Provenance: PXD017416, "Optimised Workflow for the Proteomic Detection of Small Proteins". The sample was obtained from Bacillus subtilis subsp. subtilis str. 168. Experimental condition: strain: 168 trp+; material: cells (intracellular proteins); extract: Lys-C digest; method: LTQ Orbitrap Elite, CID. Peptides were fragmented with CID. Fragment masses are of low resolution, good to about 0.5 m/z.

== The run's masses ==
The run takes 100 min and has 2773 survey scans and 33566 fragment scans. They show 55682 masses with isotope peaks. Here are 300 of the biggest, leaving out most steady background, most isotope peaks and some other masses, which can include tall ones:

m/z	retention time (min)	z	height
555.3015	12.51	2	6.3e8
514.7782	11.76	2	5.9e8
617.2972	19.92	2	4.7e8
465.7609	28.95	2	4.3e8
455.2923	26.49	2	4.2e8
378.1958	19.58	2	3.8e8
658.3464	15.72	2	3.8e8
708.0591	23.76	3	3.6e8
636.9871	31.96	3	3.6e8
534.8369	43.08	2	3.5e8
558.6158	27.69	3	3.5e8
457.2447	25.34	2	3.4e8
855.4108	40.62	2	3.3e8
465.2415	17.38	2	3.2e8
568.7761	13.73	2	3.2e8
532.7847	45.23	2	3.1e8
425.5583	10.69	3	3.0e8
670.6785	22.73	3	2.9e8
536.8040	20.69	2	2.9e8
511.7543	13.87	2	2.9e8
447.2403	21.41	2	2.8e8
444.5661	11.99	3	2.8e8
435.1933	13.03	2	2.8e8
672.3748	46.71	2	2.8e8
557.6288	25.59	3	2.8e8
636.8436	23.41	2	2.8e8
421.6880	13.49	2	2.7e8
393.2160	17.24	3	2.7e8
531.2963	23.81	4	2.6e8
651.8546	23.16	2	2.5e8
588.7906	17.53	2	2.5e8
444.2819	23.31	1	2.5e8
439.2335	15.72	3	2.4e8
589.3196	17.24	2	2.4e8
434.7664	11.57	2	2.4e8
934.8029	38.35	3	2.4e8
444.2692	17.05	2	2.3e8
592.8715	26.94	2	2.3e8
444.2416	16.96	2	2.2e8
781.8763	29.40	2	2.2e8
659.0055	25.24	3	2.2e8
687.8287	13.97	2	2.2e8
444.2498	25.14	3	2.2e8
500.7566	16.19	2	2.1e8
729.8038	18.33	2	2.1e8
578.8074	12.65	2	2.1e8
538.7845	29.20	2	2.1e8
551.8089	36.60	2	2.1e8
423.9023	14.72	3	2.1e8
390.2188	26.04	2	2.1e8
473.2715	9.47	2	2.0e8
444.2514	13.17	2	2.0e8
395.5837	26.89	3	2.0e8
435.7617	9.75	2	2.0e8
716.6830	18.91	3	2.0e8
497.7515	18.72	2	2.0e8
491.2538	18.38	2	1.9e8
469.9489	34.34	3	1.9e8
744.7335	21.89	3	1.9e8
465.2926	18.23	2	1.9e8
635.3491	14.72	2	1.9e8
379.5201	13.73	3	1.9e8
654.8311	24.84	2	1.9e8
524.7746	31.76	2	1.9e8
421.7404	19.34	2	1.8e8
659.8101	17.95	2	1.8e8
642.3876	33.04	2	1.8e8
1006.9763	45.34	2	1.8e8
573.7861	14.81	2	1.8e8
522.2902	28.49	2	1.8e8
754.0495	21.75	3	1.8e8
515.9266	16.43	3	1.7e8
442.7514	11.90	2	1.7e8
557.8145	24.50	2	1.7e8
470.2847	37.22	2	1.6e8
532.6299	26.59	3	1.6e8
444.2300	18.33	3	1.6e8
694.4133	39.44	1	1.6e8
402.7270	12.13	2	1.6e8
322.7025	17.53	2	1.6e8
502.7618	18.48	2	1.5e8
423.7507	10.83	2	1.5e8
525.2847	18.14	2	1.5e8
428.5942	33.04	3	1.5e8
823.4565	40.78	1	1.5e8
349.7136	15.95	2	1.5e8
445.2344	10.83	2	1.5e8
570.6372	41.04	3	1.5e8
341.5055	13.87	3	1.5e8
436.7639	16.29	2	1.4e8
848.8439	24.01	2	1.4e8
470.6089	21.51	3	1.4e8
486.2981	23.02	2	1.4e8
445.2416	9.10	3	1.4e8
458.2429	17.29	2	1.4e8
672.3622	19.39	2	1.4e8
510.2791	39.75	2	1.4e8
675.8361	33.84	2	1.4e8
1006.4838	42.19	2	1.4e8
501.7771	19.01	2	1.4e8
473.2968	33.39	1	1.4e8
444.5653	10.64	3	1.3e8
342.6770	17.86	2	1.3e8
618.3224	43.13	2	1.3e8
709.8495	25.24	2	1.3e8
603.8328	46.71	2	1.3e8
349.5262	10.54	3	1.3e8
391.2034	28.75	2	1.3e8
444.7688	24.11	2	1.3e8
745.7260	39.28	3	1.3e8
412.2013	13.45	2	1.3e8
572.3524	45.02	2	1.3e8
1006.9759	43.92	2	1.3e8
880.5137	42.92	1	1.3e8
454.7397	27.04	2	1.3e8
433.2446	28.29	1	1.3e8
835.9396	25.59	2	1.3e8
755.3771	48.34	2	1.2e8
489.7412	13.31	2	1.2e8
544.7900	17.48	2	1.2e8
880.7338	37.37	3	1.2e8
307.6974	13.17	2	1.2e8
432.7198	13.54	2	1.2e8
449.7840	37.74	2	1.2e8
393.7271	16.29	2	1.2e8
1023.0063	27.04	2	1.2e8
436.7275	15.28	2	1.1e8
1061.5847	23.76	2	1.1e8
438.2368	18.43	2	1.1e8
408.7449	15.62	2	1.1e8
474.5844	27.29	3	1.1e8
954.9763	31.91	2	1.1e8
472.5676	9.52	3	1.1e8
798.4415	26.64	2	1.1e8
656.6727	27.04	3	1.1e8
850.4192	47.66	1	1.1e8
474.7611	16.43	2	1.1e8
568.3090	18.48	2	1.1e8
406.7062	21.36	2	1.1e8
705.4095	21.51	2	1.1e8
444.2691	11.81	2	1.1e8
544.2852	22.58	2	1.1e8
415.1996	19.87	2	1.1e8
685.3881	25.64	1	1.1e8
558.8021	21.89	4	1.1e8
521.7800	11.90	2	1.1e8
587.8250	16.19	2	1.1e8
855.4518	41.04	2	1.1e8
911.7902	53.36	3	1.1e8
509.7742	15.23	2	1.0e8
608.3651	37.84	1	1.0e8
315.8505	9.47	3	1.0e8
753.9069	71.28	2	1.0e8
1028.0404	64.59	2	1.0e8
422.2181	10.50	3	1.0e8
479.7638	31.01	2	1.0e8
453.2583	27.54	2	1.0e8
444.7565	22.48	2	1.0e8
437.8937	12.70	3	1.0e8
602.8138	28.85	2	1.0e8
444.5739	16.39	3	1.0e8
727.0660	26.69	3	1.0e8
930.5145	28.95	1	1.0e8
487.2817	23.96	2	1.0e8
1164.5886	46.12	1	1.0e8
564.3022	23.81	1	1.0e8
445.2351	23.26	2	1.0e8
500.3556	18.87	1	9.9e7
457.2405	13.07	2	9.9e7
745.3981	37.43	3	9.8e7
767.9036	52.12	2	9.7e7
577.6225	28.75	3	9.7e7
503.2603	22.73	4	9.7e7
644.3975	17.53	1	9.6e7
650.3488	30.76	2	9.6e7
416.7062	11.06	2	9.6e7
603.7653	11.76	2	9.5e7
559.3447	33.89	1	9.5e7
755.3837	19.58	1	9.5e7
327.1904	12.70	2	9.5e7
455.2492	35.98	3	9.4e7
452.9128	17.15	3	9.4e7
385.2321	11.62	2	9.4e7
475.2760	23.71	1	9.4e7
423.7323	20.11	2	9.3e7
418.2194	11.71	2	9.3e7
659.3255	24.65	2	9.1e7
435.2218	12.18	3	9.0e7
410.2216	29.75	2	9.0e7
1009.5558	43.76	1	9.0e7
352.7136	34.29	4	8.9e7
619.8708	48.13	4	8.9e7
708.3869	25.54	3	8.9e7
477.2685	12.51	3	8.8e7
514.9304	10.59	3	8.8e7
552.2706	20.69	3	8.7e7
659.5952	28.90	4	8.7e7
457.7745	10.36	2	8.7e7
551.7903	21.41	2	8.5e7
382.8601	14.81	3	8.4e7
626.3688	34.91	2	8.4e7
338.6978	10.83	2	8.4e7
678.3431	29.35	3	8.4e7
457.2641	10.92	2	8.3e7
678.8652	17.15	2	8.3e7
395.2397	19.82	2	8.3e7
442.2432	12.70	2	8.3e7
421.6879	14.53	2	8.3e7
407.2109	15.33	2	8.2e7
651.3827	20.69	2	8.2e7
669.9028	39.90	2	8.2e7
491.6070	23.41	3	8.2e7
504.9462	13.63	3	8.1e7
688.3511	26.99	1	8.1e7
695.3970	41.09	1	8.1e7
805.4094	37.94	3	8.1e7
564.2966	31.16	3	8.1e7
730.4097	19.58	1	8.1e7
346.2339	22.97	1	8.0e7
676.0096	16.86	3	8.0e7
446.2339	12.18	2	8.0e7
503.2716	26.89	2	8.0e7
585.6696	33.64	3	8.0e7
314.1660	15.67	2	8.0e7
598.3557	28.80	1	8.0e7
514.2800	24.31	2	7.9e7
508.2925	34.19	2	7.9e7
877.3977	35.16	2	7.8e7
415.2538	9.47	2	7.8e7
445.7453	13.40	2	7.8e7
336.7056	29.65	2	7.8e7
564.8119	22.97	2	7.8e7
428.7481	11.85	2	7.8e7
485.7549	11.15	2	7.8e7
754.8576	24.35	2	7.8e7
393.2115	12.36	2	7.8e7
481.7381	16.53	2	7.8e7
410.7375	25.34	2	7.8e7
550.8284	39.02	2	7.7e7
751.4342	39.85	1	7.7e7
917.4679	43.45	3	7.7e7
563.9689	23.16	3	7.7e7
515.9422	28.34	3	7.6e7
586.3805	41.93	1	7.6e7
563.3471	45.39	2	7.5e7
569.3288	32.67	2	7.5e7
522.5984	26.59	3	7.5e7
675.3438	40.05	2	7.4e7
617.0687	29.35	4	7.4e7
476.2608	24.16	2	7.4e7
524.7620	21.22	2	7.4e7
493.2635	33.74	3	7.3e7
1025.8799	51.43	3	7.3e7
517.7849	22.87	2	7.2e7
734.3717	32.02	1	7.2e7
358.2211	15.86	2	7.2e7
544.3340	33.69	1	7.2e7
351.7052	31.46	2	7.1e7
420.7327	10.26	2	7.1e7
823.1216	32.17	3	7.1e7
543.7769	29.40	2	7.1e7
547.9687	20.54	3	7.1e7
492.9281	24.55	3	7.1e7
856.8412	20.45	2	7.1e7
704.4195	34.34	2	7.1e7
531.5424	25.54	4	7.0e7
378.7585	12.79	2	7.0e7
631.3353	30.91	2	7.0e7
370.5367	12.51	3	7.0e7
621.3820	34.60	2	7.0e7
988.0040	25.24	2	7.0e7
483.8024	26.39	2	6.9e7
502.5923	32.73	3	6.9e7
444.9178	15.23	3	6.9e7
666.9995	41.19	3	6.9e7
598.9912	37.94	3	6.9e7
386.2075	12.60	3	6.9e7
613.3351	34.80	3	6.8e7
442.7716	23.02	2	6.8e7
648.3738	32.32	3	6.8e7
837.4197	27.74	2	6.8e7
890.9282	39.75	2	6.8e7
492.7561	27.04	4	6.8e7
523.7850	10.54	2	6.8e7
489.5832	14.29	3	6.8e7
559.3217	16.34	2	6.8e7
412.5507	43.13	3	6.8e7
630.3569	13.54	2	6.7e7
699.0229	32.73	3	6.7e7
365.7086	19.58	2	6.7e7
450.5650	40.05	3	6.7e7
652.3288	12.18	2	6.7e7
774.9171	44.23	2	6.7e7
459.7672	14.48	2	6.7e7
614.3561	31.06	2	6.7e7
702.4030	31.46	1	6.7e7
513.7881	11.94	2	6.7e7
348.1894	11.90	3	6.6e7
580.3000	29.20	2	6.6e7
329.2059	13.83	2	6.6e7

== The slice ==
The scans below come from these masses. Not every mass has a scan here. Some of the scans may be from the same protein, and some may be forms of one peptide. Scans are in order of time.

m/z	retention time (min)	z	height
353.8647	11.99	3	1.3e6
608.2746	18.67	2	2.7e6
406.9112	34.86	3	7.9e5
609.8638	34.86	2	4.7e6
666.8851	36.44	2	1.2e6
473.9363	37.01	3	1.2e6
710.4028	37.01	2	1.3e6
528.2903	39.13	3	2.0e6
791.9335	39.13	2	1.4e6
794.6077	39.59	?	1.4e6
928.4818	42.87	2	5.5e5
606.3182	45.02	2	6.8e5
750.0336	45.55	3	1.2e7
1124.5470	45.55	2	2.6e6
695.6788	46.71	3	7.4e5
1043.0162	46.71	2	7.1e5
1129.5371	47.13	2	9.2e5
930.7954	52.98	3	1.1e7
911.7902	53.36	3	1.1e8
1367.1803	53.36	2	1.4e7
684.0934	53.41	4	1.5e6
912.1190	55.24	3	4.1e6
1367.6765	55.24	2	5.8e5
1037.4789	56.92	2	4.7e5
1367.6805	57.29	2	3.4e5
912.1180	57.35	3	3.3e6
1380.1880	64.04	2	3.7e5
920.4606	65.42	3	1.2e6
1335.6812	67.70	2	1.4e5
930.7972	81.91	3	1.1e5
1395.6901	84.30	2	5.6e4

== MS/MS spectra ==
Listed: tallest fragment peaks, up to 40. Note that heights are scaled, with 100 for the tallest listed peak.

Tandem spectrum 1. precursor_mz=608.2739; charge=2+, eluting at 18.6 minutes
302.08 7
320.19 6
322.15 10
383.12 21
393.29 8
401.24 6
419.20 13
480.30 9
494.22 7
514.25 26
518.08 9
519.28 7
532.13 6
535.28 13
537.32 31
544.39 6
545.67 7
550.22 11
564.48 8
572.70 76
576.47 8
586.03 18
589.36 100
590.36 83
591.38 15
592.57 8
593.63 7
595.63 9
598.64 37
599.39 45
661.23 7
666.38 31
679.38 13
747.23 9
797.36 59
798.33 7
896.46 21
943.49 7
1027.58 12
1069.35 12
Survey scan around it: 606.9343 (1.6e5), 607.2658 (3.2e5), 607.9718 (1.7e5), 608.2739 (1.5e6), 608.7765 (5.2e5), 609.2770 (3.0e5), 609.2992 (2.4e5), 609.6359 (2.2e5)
Assignments:
393.29 → y3+
480.30 → y4+
537.32 → y5+
666.38 → y6+
797.36 → y7+
896.46 → y8+
1027.58 → y9+
514.25 → y9++
320.19 → b3+
419.20 → b4+
550.22 → b5+
679.38 → b6+
1069.35 → b10+
302.08 → b3-H2O+
401.24 → b4-H2O+
532.13 → b5-H2O+
661.23 → b6-H2O+
599.39 → prec-H2O++
798.33 → y7+ iso1
Sequences that fit:
- STMVMEGSM(ox)VK: very strong

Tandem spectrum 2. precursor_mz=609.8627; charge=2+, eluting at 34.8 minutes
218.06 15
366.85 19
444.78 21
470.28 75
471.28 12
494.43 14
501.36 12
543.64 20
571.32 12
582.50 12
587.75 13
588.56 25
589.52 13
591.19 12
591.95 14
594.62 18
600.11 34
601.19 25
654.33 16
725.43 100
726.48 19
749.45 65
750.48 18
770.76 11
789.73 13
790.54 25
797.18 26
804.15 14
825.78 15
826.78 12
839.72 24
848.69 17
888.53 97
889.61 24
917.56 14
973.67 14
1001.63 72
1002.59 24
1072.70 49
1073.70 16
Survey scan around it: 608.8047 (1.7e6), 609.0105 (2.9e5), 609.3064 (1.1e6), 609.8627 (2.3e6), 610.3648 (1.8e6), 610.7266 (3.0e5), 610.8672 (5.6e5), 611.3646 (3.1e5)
Assignments:
218.06 → y2+
494.43 → y4+
749.45 → y7+
470.28 → b4+
654.33 → b6+
725.43 → b7+
888.53 → b8+
444.78 → b8++
1001.63 → b9+
501.36 → b9++
1072.70 → b10+
471.28 → b4+ iso1
726.48 → b7+ iso1
750.48 → y7+ iso1
889.61 → b8+ iso1
1002.59 → b9+ iso1
1073.70 → b10+ iso1
Sequences that fit:
- RVVDLAAYIAK: very strong

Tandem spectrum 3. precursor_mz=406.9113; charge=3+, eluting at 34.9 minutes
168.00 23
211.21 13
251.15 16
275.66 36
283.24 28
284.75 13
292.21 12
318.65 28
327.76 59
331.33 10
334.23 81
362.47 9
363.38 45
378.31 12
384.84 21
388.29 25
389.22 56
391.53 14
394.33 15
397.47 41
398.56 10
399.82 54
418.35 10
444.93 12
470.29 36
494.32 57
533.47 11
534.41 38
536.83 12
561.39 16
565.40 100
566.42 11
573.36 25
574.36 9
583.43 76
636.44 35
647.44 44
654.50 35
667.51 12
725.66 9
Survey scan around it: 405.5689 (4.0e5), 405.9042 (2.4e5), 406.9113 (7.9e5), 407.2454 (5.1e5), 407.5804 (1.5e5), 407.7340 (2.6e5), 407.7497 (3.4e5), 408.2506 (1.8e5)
Same neutral mass as scan 2, at another charge and at about the same time. Recurring here: scan 2's b4+, b6+, b8++ and y4+.
Assignments:
331.33 → y3+
494.32 → y4+
565.40 → y5+
636.44 → y6+
470.29 → b4+
583.43 → b5+
292.21 → b5++
654.50 → b6+
327.76 → b6++
363.38 → b7++
444.93 → b8++
536.83 → b10++
283.24 → y5++ or b5-H2O++
566.42 → y5+ iso1
Sequences that fit:
- RVVDLAAYIAK: very strong

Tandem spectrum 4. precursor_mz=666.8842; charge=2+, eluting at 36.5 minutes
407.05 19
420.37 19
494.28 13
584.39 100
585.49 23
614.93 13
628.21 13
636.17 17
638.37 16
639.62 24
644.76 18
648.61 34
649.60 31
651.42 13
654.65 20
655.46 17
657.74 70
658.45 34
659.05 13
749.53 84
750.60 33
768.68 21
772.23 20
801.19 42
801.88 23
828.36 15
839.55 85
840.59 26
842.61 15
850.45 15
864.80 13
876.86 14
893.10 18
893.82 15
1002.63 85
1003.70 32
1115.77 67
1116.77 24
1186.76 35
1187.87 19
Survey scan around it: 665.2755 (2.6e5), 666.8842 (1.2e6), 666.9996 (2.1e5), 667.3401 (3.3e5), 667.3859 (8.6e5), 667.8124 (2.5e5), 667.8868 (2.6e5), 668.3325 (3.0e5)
Compared with scan 3, this peptide measures about 114.04 Da heavier. Shared peaks include that scan's y4+. Shifted by that mass, divided by the ion's charge: that scan's b4+ to 584.39 (b5+ here), b7++ to 420.37 (b8++ here).
Assignments:
494.28 → y4+
749.53 → y7+
584.39 → b5+
839.55 → b8+
420.37 → b8++
1002.63 → b9+
1115.77 → b10+
1186.76 → b11+
657.74 → prec-H2O++
585.49 → b5+ iso1
750.60 → y7+ iso1
840.59 → b8+ iso1
1003.70 → b9+ iso1
1116.77 → b10+ iso1
1187.87 → b11+ iso1
Sequences that fit:
- NRVVDLAAYIAK: very strong

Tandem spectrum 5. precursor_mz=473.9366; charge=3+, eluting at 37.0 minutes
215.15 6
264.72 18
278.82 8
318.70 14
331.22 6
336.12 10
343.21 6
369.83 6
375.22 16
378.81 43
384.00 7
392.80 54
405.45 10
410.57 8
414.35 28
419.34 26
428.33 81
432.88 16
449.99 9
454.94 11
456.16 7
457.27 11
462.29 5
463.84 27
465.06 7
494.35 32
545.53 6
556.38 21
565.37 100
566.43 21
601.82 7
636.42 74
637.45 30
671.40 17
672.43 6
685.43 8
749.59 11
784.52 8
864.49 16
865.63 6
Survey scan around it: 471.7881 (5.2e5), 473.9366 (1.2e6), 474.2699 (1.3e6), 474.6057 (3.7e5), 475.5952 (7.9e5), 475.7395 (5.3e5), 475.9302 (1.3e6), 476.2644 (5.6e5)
Against scan 4, this peptide measures about 87.03 Da heavier. Recurring here: scan 4's y4+ and y7+. Moved by the same mass, divided by the ion's charge: that scan's b5+ to 671.40 (b6+ here), b8++ to 463.84 (b9++ here).
Assignments:
331.22 → y3+
494.35 → y4+
565.37 → y5+
636.42 → y6+
318.70 → y6++
749.59 → y7+
375.22 → y7++
864.49 → y8+
432.88 → y8++
457.27 → b4+
556.38 → b5+
278.82 → b5++
671.40 → b6+
336.12 → b6++
784.52 → b7+
392.80 → b7++
428.33 → b8++
463.84 → b9++
545.53 → b10++
601.82 → b11++
419.34 → b8-H2O++
454.94 → b9-H2O++
566.43 → y5+ iso1
672.43 → b6+ iso1
865.63 → y8+ iso1
Sequences that fit:
- SNRVVDLAAYIAK: very strong

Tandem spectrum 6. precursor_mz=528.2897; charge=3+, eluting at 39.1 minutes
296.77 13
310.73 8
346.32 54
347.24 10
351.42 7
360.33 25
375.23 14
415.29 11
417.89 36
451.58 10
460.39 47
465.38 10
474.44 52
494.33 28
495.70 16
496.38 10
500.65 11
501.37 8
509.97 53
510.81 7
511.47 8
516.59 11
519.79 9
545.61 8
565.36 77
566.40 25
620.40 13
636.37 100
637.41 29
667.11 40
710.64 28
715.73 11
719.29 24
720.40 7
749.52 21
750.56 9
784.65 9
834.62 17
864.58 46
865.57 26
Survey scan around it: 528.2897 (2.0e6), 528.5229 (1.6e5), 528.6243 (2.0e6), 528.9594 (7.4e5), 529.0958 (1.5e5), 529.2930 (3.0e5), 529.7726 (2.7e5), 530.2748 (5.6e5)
Compared with scan 5, the neutral mass is about 163.06 Da heavier. Recurring here: that scan's y4+, y5+, y6+, y7+, y7++ and y8+. Shifted by that mass, divided by the ion's charge: scan 5's b4+ to 620.40 (b5+ here), b5++ to 360.33 (b6++ here), b6++ to 417.89 (b7++ here), b7++ to 474.44 (b8++ here), b8++ to 509.97 (b9++ here).
Assignments:
494.33 → y4+
565.36 → y5+
636.37 → y6+
749.52 → y7+
375.23 → y7++
864.58 → y8+
667.11 → y12++
710.64 → y13++
620.40 → b5+
310.73 → b5++
360.33 → b6++
417.89 → b7++
474.44 → b8++
509.97 → b9++
545.61 → b10++
465.38 → b8-H2O++
719.29 → b6+ or b13++
566.40 → y5+ iso1
637.41 → y6+ iso1
750.56 → y7+ iso1
865.57 → y8+ iso1
Sequences that fit:
- YSNRVVDLAAYIAK: very strong

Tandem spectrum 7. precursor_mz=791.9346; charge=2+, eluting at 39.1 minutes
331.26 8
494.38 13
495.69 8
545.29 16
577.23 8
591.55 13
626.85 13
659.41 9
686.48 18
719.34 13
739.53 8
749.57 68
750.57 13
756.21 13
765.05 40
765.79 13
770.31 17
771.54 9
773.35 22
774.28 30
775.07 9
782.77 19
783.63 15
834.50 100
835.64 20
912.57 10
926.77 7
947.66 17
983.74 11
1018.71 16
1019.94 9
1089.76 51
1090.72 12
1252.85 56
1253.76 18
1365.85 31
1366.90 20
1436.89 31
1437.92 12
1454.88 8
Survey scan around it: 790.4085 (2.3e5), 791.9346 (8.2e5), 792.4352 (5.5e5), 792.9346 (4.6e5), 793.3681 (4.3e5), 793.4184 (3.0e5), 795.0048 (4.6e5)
Against scan 5, the neutral mass is about 163.07 Da heavier. Recurring here: that scan's y3+, y4+ and y7+. Shifted by that mass: scan 5's b6+ to 834.50 (b7+ here), b7+ to 947.66 (b8+ here).
Assignments:
331.26 → y3+
494.38 → y4+
749.57 → y7+
834.50 → b7+
947.66 → b8+
1018.71 → b9+
1089.76 → b10+
1252.85 → b11+
1365.85 → b12+
1436.89 → b13+
719.34 → b6+ or b13++
750.57 → y7+ iso1
835.64 → b7+ iso1
1090.72 → b10+ iso1
1253.76 → b11+ iso1
1366.90 → b12+ iso1
1437.92 → b13+ iso1
Sequences that fit:
- YSNRVVDLAAYIAK: very strong

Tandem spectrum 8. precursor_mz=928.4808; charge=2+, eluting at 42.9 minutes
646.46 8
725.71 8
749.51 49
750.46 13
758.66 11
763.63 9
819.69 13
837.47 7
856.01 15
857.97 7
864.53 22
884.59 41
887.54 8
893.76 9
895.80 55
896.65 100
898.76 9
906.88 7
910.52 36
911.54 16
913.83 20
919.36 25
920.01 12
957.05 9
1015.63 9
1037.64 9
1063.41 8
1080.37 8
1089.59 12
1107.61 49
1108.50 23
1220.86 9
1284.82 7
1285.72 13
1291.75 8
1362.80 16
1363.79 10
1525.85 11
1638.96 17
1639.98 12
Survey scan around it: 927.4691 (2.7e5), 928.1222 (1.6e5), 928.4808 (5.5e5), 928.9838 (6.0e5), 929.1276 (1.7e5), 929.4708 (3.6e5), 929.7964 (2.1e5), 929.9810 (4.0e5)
Relative to scan 7, the neutral mass is about 273.09 Da heavier. Shared peaks include scan 7's y7+. Moved by the same mass: scan 7's b7+ to 1107.61 (b10+ here), b9+ to 1291.75 (b12+ here), b10+ to 1362.80 (b13+ here), b11+ to 1525.85 (b14+ here), b12+ to 1638.96 (b15+ here).
Assignments:
749.51 → y7+
864.53 → y8+
1639.98 → y15+
1107.61 → b10+
1291.75 → b12+
646.46 → b12++
1362.80 → b13+
1525.85 → b14+
763.63 → b14++
1638.96 → b15+
1089.59 → b10-H2O+
750.46 → y7+ iso1
1108.50 → b10+ iso1
1363.79 → b13+ iso1
Sequences that fit:
- ESGYSNRVVDLAAYIAK: very strong

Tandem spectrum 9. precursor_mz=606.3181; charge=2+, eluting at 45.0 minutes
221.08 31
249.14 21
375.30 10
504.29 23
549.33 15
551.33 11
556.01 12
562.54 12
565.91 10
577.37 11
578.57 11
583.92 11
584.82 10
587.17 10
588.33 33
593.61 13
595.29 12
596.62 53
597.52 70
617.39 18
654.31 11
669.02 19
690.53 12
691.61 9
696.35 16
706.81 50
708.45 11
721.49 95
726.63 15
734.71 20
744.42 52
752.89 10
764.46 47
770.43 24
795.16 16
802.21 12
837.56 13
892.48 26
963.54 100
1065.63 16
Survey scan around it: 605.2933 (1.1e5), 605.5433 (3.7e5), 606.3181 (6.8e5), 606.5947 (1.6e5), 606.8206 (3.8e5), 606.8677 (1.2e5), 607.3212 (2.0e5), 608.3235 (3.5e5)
Assignments:
375.30 → y3+
504.29 → y4+
617.39 → y5+
764.46 → y6+
892.48 → y7+
963.54 → y8+
556.01 → y9++
249.14 → b2+
595.29 → b5+
708.45 → b6+
837.56 → b7+
1065.63 → b9+
577.37 → b5-H2O+
221.08 → a2+
597.52 → prec-H2O++
Sequences that fit:
- TFAQFLEEVK: very strong

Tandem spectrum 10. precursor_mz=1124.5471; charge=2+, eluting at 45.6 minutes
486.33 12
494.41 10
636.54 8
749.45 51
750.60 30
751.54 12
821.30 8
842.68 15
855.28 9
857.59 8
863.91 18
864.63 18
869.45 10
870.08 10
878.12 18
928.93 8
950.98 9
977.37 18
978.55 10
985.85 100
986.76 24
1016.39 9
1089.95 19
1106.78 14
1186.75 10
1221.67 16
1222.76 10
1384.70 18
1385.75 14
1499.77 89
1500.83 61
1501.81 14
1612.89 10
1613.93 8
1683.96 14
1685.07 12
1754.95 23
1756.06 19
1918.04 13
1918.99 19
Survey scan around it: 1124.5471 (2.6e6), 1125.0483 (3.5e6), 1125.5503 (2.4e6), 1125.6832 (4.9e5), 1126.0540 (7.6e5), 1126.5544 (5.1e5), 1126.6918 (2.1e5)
Compared with scan 8, the neutral mass is about 392.13 Da heavier. Shared peaks include that scan's y7+ and y8+. Moved by the same mass, divided by the ion's charge: that scan's b10+ to 1499.77 (b13+ here), b12+ to 1683.96 (b15+ here), b12++ to 842.68 (b15++ here), b13+ to 1754.95 (b16+ here), b14+ to 1918.04 (b17+ here).
Assignments:
494.41 → y4+
636.54 → y6+
749.45 → y7+
864.63 → y8+
928.93 → y17++
985.85 → y18++
1186.75 → b10+
1384.70 → b12+
1499.77 → b13+
1612.89 → b14+
1683.96 → b15+
842.68 → b15++
1754.95 → b16+
878.12 → b16++
1918.04 → b17+
1016.39 → b18++
855.28 → y16-H2O++
750.60 → y7+ iso1
1385.75 → b12+ iso1
1500.83 → b13+ iso1
1613.93 → b14+ iso1
1685.07 → b15+ iso1
1756.06 → b16+ iso1
Sequences that fit:
- YDNESGYSNRVVDLAAYIAK: very strong

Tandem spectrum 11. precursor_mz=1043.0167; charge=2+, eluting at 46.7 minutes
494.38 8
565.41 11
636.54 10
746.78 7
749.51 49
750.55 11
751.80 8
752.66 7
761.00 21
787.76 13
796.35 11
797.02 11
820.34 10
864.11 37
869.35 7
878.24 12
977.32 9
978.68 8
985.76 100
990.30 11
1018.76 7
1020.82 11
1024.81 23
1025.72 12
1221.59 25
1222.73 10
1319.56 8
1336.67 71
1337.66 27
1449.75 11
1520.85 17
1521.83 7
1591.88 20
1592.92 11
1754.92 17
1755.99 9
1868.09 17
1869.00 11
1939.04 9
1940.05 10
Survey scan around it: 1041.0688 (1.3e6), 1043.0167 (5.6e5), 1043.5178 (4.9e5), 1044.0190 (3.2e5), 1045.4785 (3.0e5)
Relative to scan 10, the neutral mass is about 163.06 Da lighter. Recurring here: that scan's y4+, y6+, y7+ and y18++. Moved by the same mass, divided by the ion's charge: that scan's b12+ to 1221.59 (b11+ here), b13+ to 1336.67 (b12+ here), b14+ to 1449.75 (b13+ here), b15+ to 1520.85 (b14+ here), b15++ to 761.00 (b14++ here).
Assignments:
494.38 → y4+
565.41 → y5+
636.54 → y6+
749.51 → y7+
864.11 → y16++
985.76 → y18++
1221.59 → b11+
1336.67 → b12+
1449.75 → b13+
1520.85 → b14+
761.00 → b14++
1591.88 → b15+
1754.92 → b16+
878.24 → b16++
1868.09 → b17+
1939.04 → b18+
1319.56 → b12-NH3+
750.55 → y7+ iso1
1222.73 → b11+ iso1
1337.66 → b12+ iso1
1521.83 → b14+ iso1
1592.92 → b15+ iso1
1755.99 → b16+ iso1
1869.00 → b17+ iso1
1940.05 → b18+ iso1
Sequences that fit:
- DNESGYSNRVVDLAAYIAK: very strong

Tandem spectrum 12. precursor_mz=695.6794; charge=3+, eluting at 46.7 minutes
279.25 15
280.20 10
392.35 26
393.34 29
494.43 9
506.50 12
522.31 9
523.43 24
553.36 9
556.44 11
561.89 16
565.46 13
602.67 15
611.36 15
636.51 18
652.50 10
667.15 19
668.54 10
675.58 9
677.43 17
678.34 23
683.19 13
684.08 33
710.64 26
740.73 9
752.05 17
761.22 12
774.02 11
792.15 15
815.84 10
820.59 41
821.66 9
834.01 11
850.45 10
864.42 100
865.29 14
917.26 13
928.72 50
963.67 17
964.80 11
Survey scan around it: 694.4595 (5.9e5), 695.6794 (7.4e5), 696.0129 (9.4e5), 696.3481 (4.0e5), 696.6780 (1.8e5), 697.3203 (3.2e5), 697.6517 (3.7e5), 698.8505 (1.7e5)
The same neutral mass as scan 11, at another charge and at about the same time. The peaks in common include scan 11's b14++, y4+, y5+ and y6+.
Assignments:
494.43 → y4+
565.46 → y5+
636.51 → y6+
963.67 → y9+
667.15 → y12++
710.64 → y13++
792.15 → y14++
820.59 → y15++
928.72 → y17++
561.89 → b10++
611.36 → b11++
761.22 → b14++
850.45 → b8-NH3+
752.05 → b14-H2O++
864.42 → y8+ or y16++
964.80 → y9+ iso1
Sequences that fit:
- DNESGYSNRVVDLAAYIAK: very strong

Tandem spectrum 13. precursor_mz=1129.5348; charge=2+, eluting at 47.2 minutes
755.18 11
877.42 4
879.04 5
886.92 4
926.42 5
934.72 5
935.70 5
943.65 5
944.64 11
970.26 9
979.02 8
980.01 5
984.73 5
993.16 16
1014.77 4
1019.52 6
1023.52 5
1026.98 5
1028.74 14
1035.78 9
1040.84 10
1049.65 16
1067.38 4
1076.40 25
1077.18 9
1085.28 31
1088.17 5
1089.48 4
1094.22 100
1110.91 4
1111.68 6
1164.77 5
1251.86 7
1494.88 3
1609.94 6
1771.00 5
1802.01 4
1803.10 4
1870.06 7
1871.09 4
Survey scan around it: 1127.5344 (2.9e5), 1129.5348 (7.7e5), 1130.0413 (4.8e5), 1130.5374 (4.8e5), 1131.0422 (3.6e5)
Assignments:
944.64 → y9+
1164.77 → y11+
1251.86 → y12+
1494.88 → y14+
1609.94 → y15+
1023.52 → y18++
1771.00 → b15+
1870.06 → b16+
935.70 → b16++
993.16 → b17++
1049.65 → b18++
1085.28 → b19++
1014.77 → y18-H2O++
1040.84 → b18-H2O++
1871.09 → b16+ iso1
Sequences that fit:
- VISWYDNESGYSNRVVDLAA: very strong

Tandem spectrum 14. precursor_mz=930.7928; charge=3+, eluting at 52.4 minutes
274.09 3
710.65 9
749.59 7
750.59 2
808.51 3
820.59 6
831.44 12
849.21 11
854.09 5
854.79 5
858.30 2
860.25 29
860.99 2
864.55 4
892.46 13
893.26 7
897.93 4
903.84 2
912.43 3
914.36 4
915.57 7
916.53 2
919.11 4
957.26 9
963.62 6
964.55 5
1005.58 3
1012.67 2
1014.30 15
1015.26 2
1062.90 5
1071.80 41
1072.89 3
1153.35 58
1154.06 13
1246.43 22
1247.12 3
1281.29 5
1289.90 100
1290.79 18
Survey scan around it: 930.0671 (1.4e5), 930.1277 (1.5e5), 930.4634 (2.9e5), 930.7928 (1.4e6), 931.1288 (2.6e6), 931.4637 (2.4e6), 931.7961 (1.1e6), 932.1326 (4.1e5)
Assignments: none
Sequences that fit: no peptide assigned

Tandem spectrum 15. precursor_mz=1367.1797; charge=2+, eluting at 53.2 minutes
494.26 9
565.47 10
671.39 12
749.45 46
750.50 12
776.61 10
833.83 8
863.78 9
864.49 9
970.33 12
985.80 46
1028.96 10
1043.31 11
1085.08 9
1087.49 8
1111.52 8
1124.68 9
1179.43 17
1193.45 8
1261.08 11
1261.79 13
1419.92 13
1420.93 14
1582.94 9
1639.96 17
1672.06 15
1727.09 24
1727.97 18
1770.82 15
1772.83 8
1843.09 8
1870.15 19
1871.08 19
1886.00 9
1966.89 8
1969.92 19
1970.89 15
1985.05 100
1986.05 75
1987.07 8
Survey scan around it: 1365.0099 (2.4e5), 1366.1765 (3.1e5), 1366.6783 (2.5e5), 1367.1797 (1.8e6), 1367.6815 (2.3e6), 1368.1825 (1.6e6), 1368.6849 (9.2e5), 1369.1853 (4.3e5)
Compared with scan 13, the neutral mass is about 475.29 Da heavier. Recurring here: that scan's b15+ and b16+. Moved by the same mass, divided by the ion's charge: that scan's y9+ to 1419.92 (y13+ here), y11+ to 1639.96 (y15+ here), y12+ to 1727.09 (y16+ here), y14+ to 1969.92 (y18+ here), y18++ to 1261.08 (y22++ here).
Assignments:
494.26 → y4+
565.47 → y5+
749.45 → y7+
864.49 → y8+
1419.92 → y13+
1582.94 → y14+
1639.96 → y15+
1727.09 → y16+
1969.92 → y18+
985.80 → y18++
1043.31 → y19++
1124.68 → y20++
1261.08 → y22++
1672.06 → b14+
1770.82 → b15+
1870.15 → b16+
1985.05 → b17+
1966.89 → b17-H2O+
750.50 → y7+ iso1
1420.93 → y13+ iso1
1727.97 → y16+ iso1
1871.08 → b16+ iso1
1970.89 → y18+ iso1
1986.05 → b17+ iso1
Sequences that fit:
- VISWYDNESGYSNRVVDLAAYIAK: very strong

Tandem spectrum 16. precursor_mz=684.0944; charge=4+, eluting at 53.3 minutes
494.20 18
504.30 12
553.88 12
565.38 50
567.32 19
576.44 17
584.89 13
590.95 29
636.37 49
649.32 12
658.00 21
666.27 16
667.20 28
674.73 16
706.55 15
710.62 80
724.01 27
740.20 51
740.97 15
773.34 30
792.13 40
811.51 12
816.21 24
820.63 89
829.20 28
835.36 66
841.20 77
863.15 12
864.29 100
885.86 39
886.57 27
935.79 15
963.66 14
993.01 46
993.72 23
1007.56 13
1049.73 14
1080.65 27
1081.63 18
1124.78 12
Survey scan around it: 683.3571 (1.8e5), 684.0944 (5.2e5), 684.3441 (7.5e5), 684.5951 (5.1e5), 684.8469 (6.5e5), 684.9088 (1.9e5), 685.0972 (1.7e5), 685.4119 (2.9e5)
The same neutral mass as scan 15, at another charge and at about the same time. The peaks in common include scan 15's y4+, y5+ and y20++.
Assignments:
494.20 → y4+
565.38 → y5+
636.37 → y6+
963.66 → y9+
667.20 → y12++
710.62 → y13++
792.13 → y14++
820.63 → y15++
1124.78 → y20++
841.20 → y22+++
649.32 → b5+
1007.56 → b8+
885.86 → b15++
935.79 → b16++
993.01 → b17++
1049.73 → b18++
576.44 → y16+++ or b10++
864.29 → y8+ or y16++
Sequences that fit:
- VISWYDNESGYSNRVVDLAAYIAK: very strong

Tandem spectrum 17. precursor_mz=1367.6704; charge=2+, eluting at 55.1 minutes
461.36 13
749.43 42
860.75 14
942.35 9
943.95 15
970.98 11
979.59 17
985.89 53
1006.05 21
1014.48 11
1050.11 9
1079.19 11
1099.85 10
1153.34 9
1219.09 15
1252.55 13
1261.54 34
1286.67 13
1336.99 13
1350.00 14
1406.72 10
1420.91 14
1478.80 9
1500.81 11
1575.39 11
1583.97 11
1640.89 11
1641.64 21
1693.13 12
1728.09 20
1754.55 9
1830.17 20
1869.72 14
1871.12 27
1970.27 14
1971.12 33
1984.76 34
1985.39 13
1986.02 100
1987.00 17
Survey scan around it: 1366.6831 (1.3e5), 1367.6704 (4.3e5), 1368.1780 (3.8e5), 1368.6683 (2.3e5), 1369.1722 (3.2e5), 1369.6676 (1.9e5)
Against scan 15, this peptide measures about 0.98 Da heavier. Recurring here: scan 15's y7+, y18++ and y22++.
Assignments:
749.43 → y7+
1219.09 → y11+
1420.91 → y13+
1583.97 → y14+
1640.89 → y15+
1728.09 → y16+
1971.12 → y18+
985.89 → y18++
1261.54 → y22++
1871.12 → b16+
1986.02 → b17+
1050.11 → b18++
979.59 → a8+
1286.67 → a11+
1987.00 → b17+ iso1
Sequences that fit:
- VISWYDNESGYSN(deam)RVVDLAAYIAK: strong

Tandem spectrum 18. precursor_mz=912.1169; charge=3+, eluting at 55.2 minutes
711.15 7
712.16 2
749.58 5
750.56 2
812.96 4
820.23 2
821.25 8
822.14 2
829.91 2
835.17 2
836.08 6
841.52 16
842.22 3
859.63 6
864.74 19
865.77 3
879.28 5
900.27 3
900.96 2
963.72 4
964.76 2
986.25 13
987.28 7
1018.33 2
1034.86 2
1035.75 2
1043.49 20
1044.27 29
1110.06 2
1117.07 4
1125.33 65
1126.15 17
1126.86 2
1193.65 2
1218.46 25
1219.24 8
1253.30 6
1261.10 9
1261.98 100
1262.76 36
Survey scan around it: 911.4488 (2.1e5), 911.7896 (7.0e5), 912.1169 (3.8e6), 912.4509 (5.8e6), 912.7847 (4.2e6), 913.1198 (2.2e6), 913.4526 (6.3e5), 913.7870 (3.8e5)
Assignments:
749.58 → y7+
963.72 → y9+
711.15 → y13++
821.25 → y15++
986.25 → y18++
1043.49 → y19++
1125.33 → y20++
1218.46 → y21++
1261.98 → y22++
841.52 → y22+++
864.74 → y8+ or y16++
750.56 → y7+ iso1
964.76 → y9+ iso1
Sequences that fit:
- VISWYDNESGYSN(deam)RVVDLAAYIAK: very weak
- VISWYDN(deam)ESGYSNRVVDLAAYIAK: very weak
The site of the modification is ambiguous.

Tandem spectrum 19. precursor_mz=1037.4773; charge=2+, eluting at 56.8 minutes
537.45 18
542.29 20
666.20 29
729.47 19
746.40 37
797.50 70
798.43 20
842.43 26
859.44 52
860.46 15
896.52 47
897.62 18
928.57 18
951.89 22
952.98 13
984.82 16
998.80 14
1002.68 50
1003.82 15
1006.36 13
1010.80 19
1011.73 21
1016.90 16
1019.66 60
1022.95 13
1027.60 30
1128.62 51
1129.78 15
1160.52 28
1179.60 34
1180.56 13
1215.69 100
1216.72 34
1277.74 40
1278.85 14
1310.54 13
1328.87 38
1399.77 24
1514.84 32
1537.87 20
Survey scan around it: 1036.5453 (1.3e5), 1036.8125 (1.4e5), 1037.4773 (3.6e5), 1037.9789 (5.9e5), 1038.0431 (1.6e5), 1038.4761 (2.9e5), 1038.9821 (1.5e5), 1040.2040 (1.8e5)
Relative to scan 1, this peptide measures about 858.41 Da heavier. Recurring here: that scan's y5+, y7+, y8+ and y9+. Moved by the same mass: scan 1's b4+ to 1277.74 (b12+ here), b6+ to 1537.87 (b14+ here).
Assignments:
537.45 → y5+
797.50 → y7+
896.52 → y8+
1027.60 → y9+
1128.62 → y10+
1215.69 → y11+
1328.87 → y12+
1399.77 → y13+
1514.84 → y14+
746.40 → b7+
859.44 → b8+
1277.74 → b12+
1537.87 → b14+
542.29 → b5-H2O+
729.47 → b7-NH3+
842.43 → b8-NH3+
928.57 → b9-H2O+
798.43 → y7+ iso1
860.46 → b8+ iso1
897.62 → y8+ iso1
1129.78 → y10+ iso1
1216.72 → y11+ iso1
1278.85 → b12+ iso1
Sequences that fit:
- (cam)-NSSTIDALSTMVMEGSM(ox)VK: moderate

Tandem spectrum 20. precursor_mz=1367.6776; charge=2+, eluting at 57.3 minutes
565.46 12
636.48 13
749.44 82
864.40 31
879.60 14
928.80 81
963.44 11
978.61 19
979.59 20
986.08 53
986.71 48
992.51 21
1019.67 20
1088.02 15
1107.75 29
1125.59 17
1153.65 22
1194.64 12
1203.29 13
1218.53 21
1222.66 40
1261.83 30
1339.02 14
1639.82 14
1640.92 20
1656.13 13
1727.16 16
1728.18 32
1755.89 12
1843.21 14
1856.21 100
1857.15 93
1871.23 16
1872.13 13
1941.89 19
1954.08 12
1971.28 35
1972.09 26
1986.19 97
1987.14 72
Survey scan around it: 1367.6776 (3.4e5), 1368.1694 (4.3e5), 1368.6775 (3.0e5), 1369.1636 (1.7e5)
The same precursor as scan 17, but 2 min later. A modification may sit on another residue here, which would move the fragments between the two sites. The peaks in common include that scan's b16+, b17+, y7+, y18+, y18++ and y22++.
Assignments:
565.46 → y5+
636.48 → y6+
749.44 → y7+
1639.82 → y15+
1727.16 → y16+
864.40 → y16++
1856.21 → y17+
928.80 → y17++
1971.28 → y18+
986.08 → y18++
1218.53 → y21++
1261.83 → y22++
879.60 → b7+
1871.23 → b16+
1986.19 → b17+
1954.08 → y18-NH3+
1857.15 → y17+ iso1
1872.13 → b16+ iso1
1972.09 → y18+ iso1
1987.14 → b17+ iso1
Sequences that fit:
- VISWYDN(deam)ESGYSNRVVDLAAYIAK: moderate
- VISWYDNESGYSN(deam)RVVDLAAYIAK: very weak
The site of the modification is ambiguous.

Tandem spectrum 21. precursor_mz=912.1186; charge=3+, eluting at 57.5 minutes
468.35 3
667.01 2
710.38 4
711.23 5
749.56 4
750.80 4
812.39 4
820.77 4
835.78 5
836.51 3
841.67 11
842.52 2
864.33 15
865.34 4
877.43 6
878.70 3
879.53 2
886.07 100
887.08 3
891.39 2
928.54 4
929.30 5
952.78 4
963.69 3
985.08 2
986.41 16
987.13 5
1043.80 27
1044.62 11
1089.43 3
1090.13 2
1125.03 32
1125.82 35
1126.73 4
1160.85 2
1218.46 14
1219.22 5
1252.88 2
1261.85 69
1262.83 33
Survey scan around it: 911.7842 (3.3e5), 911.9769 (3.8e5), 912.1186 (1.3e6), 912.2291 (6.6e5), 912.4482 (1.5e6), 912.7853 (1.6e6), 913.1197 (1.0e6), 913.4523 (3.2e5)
Compared with scan 16, the neutral mass is about 0.99 Da heavier. Shared peaks include that scan's b15++, y12++, y13++, y20++ and y22+++.
Assignments:
864.33 → y8+
667.01 → y12++
710.38 → y13++
928.54 → y17++
986.41 → y18++
1043.80 → y19++
1125.03 → y20++
1261.85 → y22++
841.67 → y22+++
886.07 → b15++
1218.46 → y11+ or y21++
865.34 → y8+ iso1
Sequences that fit:
- VISWYDN(deam)ESGYSNRVVDLAAYIAK: moderate
- VISWYDNESGYSN(deam)RVVDLAAYIAK: very weak
The site of the modification is ambiguous.

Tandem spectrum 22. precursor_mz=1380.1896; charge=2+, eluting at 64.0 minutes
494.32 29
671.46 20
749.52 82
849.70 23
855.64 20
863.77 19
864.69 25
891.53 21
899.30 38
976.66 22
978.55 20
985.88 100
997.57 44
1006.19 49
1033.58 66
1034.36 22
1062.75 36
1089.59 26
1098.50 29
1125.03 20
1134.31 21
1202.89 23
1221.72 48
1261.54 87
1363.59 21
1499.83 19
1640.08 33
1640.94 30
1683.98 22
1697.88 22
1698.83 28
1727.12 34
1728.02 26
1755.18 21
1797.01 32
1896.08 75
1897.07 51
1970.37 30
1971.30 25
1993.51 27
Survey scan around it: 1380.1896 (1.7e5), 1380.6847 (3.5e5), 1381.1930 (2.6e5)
Assignments:
749.52 → y7+
864.69 → y8+
1062.75 → y10+
1640.08 → y15+
1727.12 → y16+
1970.37 → y18+
985.88 → y18++
1261.54 → y22++
1033.58 → b8+
1697.88 → b14+
849.70 → b14++
1797.01 → b15+
899.30 → b15++
1896.08 → b16+
1006.19 → b17++
976.66 → y18-H2O++
494.32 → y4+ or b4-H2O+
1640.94 → y15+ iso1
1698.83 → b14+ iso1
1728.02 → y16+ iso1
1897.07 → b16+ iso1
1971.30 → y18+ iso1
Sequences that fit:
- (+26)-VISWYDNESGYSNRVVDLAAYIAK: weak

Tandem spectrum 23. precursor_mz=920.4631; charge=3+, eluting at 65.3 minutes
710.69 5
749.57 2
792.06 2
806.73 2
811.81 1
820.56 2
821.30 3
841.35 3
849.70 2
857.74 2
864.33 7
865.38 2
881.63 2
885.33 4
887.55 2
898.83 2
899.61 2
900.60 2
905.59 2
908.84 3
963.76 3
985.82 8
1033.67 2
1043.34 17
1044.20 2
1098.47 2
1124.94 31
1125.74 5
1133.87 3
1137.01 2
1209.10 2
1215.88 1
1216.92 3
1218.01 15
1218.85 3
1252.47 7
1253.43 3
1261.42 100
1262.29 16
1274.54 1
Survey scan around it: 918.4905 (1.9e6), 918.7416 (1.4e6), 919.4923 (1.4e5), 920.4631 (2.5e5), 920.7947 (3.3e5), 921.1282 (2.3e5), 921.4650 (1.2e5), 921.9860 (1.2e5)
Relative to scan 16, the neutral mass is about 26.02 Da heavier. Recurring here: that scan's y9+, y13++, y15++ and y20++.
Assignments:
749.57 → y7+
963.76 → y9+
710.69 → y13++
820.56 → y15++
985.82 → y18++
1043.34 → y19++
1124.94 → y20++
1218.01 → y21++
1261.42 → y22++
1133.87 → b20++
887.55 → b7-NH3+
Sequences that fit:
- (+26)-VISWYDNESGYSNRVVDLAAYIAK: moderate

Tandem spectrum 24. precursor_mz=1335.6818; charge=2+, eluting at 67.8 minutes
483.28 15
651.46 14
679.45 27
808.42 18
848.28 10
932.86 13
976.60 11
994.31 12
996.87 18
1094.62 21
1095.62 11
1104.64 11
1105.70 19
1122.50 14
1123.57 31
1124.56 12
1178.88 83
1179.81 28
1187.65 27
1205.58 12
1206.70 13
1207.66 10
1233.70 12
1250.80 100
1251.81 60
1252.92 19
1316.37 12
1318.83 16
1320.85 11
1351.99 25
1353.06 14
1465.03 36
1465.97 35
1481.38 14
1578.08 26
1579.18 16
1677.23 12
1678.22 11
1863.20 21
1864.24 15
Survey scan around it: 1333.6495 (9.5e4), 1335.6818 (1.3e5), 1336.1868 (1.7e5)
Assignments:
1250.80 → y9+
1351.99 → y10+
1465.03 → y11+
1578.08 → y12+
1677.23 → y13+
1863.20 → y15+
996.87 → y16++
1094.62 → y18++
1123.57 → y19++
483.28 → b5+
679.45 → b7+
808.42 → b8+
1206.70 → b12+
1233.70 → y9-NH3+
976.60 → b10-H2O+
651.46 → a7+
1207.66 → b12+ iso1
1251.81 → y9+ iso1
1353.06 → y10+ iso1
1465.97 → y11+ iso1
1579.18 → y12+ iso1
1678.22 → y13+ iso1
1864.24 → y15+ iso1
Sequences that fit:
- (pyro)-QADQGPVEGEVILTPIQRWFFEK: strong

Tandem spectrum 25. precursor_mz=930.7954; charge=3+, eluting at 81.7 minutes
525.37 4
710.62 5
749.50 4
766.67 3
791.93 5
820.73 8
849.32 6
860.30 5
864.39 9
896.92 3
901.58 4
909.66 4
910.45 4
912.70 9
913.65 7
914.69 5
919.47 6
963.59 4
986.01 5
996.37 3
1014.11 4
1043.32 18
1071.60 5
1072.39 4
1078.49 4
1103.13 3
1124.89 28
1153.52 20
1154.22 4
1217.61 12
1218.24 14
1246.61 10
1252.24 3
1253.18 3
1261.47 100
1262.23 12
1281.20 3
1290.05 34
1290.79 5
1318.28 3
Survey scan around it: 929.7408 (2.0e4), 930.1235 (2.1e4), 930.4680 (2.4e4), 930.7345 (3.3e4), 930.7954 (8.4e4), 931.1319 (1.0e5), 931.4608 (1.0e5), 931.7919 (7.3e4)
Compared with scan 16, this peptide measures about 57.02 Da heavier. The peaks in common include scan 16's y9+, y13++, y14++ and y20++.
Assignments:
749.50 → y7+
864.39 → y8+
963.59 → y9+
710.62 → y13++
791.93 → y14++
1043.32 → y19++
1124.89 → y20++
1217.61 → y21++
1261.47 → y22++
Sequences that fit:
- (cam)-VISWYDNESGYSNRVVDLAAYIAK: weak
- VISWYDNE(cam)SGYSNRVVDLAAYIAK: very weak
The site of the modification is ambiguous.

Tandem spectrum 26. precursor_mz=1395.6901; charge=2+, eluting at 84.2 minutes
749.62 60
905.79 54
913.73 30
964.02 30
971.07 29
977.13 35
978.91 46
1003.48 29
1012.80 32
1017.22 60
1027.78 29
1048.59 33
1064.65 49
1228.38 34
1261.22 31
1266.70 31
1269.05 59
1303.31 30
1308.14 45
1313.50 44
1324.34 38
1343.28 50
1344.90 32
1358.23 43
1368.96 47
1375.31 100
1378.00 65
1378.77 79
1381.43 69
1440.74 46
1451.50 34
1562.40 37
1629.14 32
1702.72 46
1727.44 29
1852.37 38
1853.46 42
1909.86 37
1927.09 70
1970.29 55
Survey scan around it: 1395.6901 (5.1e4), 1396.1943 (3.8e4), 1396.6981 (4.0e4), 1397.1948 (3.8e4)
Assignments:
749.62 → y7+
1970.29 → y18+
1261.22 → y22++
1064.65 → b8+
1927.09 → b16+
1440.74 → b12-H2O+
964.02 → b16++ or y9+
Sequences that fit:
- (cam)-VISWYDNESGYSNRVVDLAAYIAK: weak

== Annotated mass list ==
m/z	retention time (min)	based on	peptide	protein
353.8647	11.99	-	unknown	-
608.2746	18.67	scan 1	STMVMEGSM(ox)VK	gapA
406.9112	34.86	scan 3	RVVDLAAYIAK	gapA
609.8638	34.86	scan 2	RVVDLAAYIAK	gapA
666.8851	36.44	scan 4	NRVVDLAAYIAK	gapA
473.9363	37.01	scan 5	SNRVVDLAAYIAK	gapA
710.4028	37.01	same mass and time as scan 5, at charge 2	SNRVVDLAAYIAK	gapA
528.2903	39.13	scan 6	YSNRVVDLAAYIAK	gapA
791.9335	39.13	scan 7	YSNRVVDLAAYIAK	gapA
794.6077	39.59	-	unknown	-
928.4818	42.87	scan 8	ESGYSNRVVDLAAYIAK	gapA
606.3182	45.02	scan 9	TFAQFLEEVK	srfAB
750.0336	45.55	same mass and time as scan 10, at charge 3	YDNESGYSNRVVDLAAYIAK	gapA
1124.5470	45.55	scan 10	YDNESGYSNRVVDLAAYIAK	gapA
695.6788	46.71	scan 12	DNESGYSNRVVDLAAYIAK	gapA
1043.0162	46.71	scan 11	DNESGYSNRVVDLAAYIAK	gapA
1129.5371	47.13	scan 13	VISWYDNESGYSNRVVDLAA	gapA
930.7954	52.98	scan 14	unknown	-
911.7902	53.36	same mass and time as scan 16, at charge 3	VISWYDNESGYSNRVVDLAAYIAK	gapA
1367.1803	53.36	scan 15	VISWYDNESGYSNRVVDLAAYIAK	gapA
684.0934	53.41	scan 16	VISWYDNESGYSNRVVDLAAYIAK	gapA
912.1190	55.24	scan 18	VISWYDNESGYSN(deam)RVVDLAAYIAK (only a guess)	gapA, if the peptide is right
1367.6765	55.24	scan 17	VISWYDNESGYSN(deam)RVVDLAAYIAK	gapA
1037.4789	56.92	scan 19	(cam)-NSSTIDALSTMVMEGSM(ox)VK (uncertain)	gapA, if the peptide is right
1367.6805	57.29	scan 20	VISWYDN(deam)ESGYSNRVVDLAAYIAK (site uncertain)	gapA
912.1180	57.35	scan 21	VISWYDN(deam)ESGYSNRVVDLAAYIAK (site uncertain)	gapA
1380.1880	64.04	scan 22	(+26)-VISWYDNESGYSNRVVDLAAYIAK (only a guess)	gapA, if the peptide is right
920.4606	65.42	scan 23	(+26)-VISWYDNESGYSNRVVDLAAYIAK (uncertain)	gapA, if the peptide is right
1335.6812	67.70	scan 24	(pyro)-QADQGPVEGEVILTPIQRWFFEK	srfAB (or a close relative)
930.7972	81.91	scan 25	(cam)-VISWYDNESGYSNRVVDLAAYIAK (uncertain)	gapA, if the peptide is right
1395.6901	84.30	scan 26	(cam)-VISWYDNESGYSNRVVDLAAYIAK (only a guess)	gapA, if the peptide is right

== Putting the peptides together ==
- Scans 1, 2, 3, 4, 5, 6, 7, 8, 10, 11, 12, 13, 15, 16, 17, 20 and 21: 10 peptides of Glyceraldehyde-3-phosphate dehydrogenase 1 (gapA, P09124). These scans cover residues 298-332 of its 335 residues. Scans 18, 19, 22, 23, 25 and 26 may belong here too.
- Scans 9 and 24: 2 peptides of Surfactin synthase subunit 2 (srfAB, Q04747). These scans cover residues 1344-1353 and 3111-3133 of its 3583 residues. 1 of the peptides could also come from a close relative.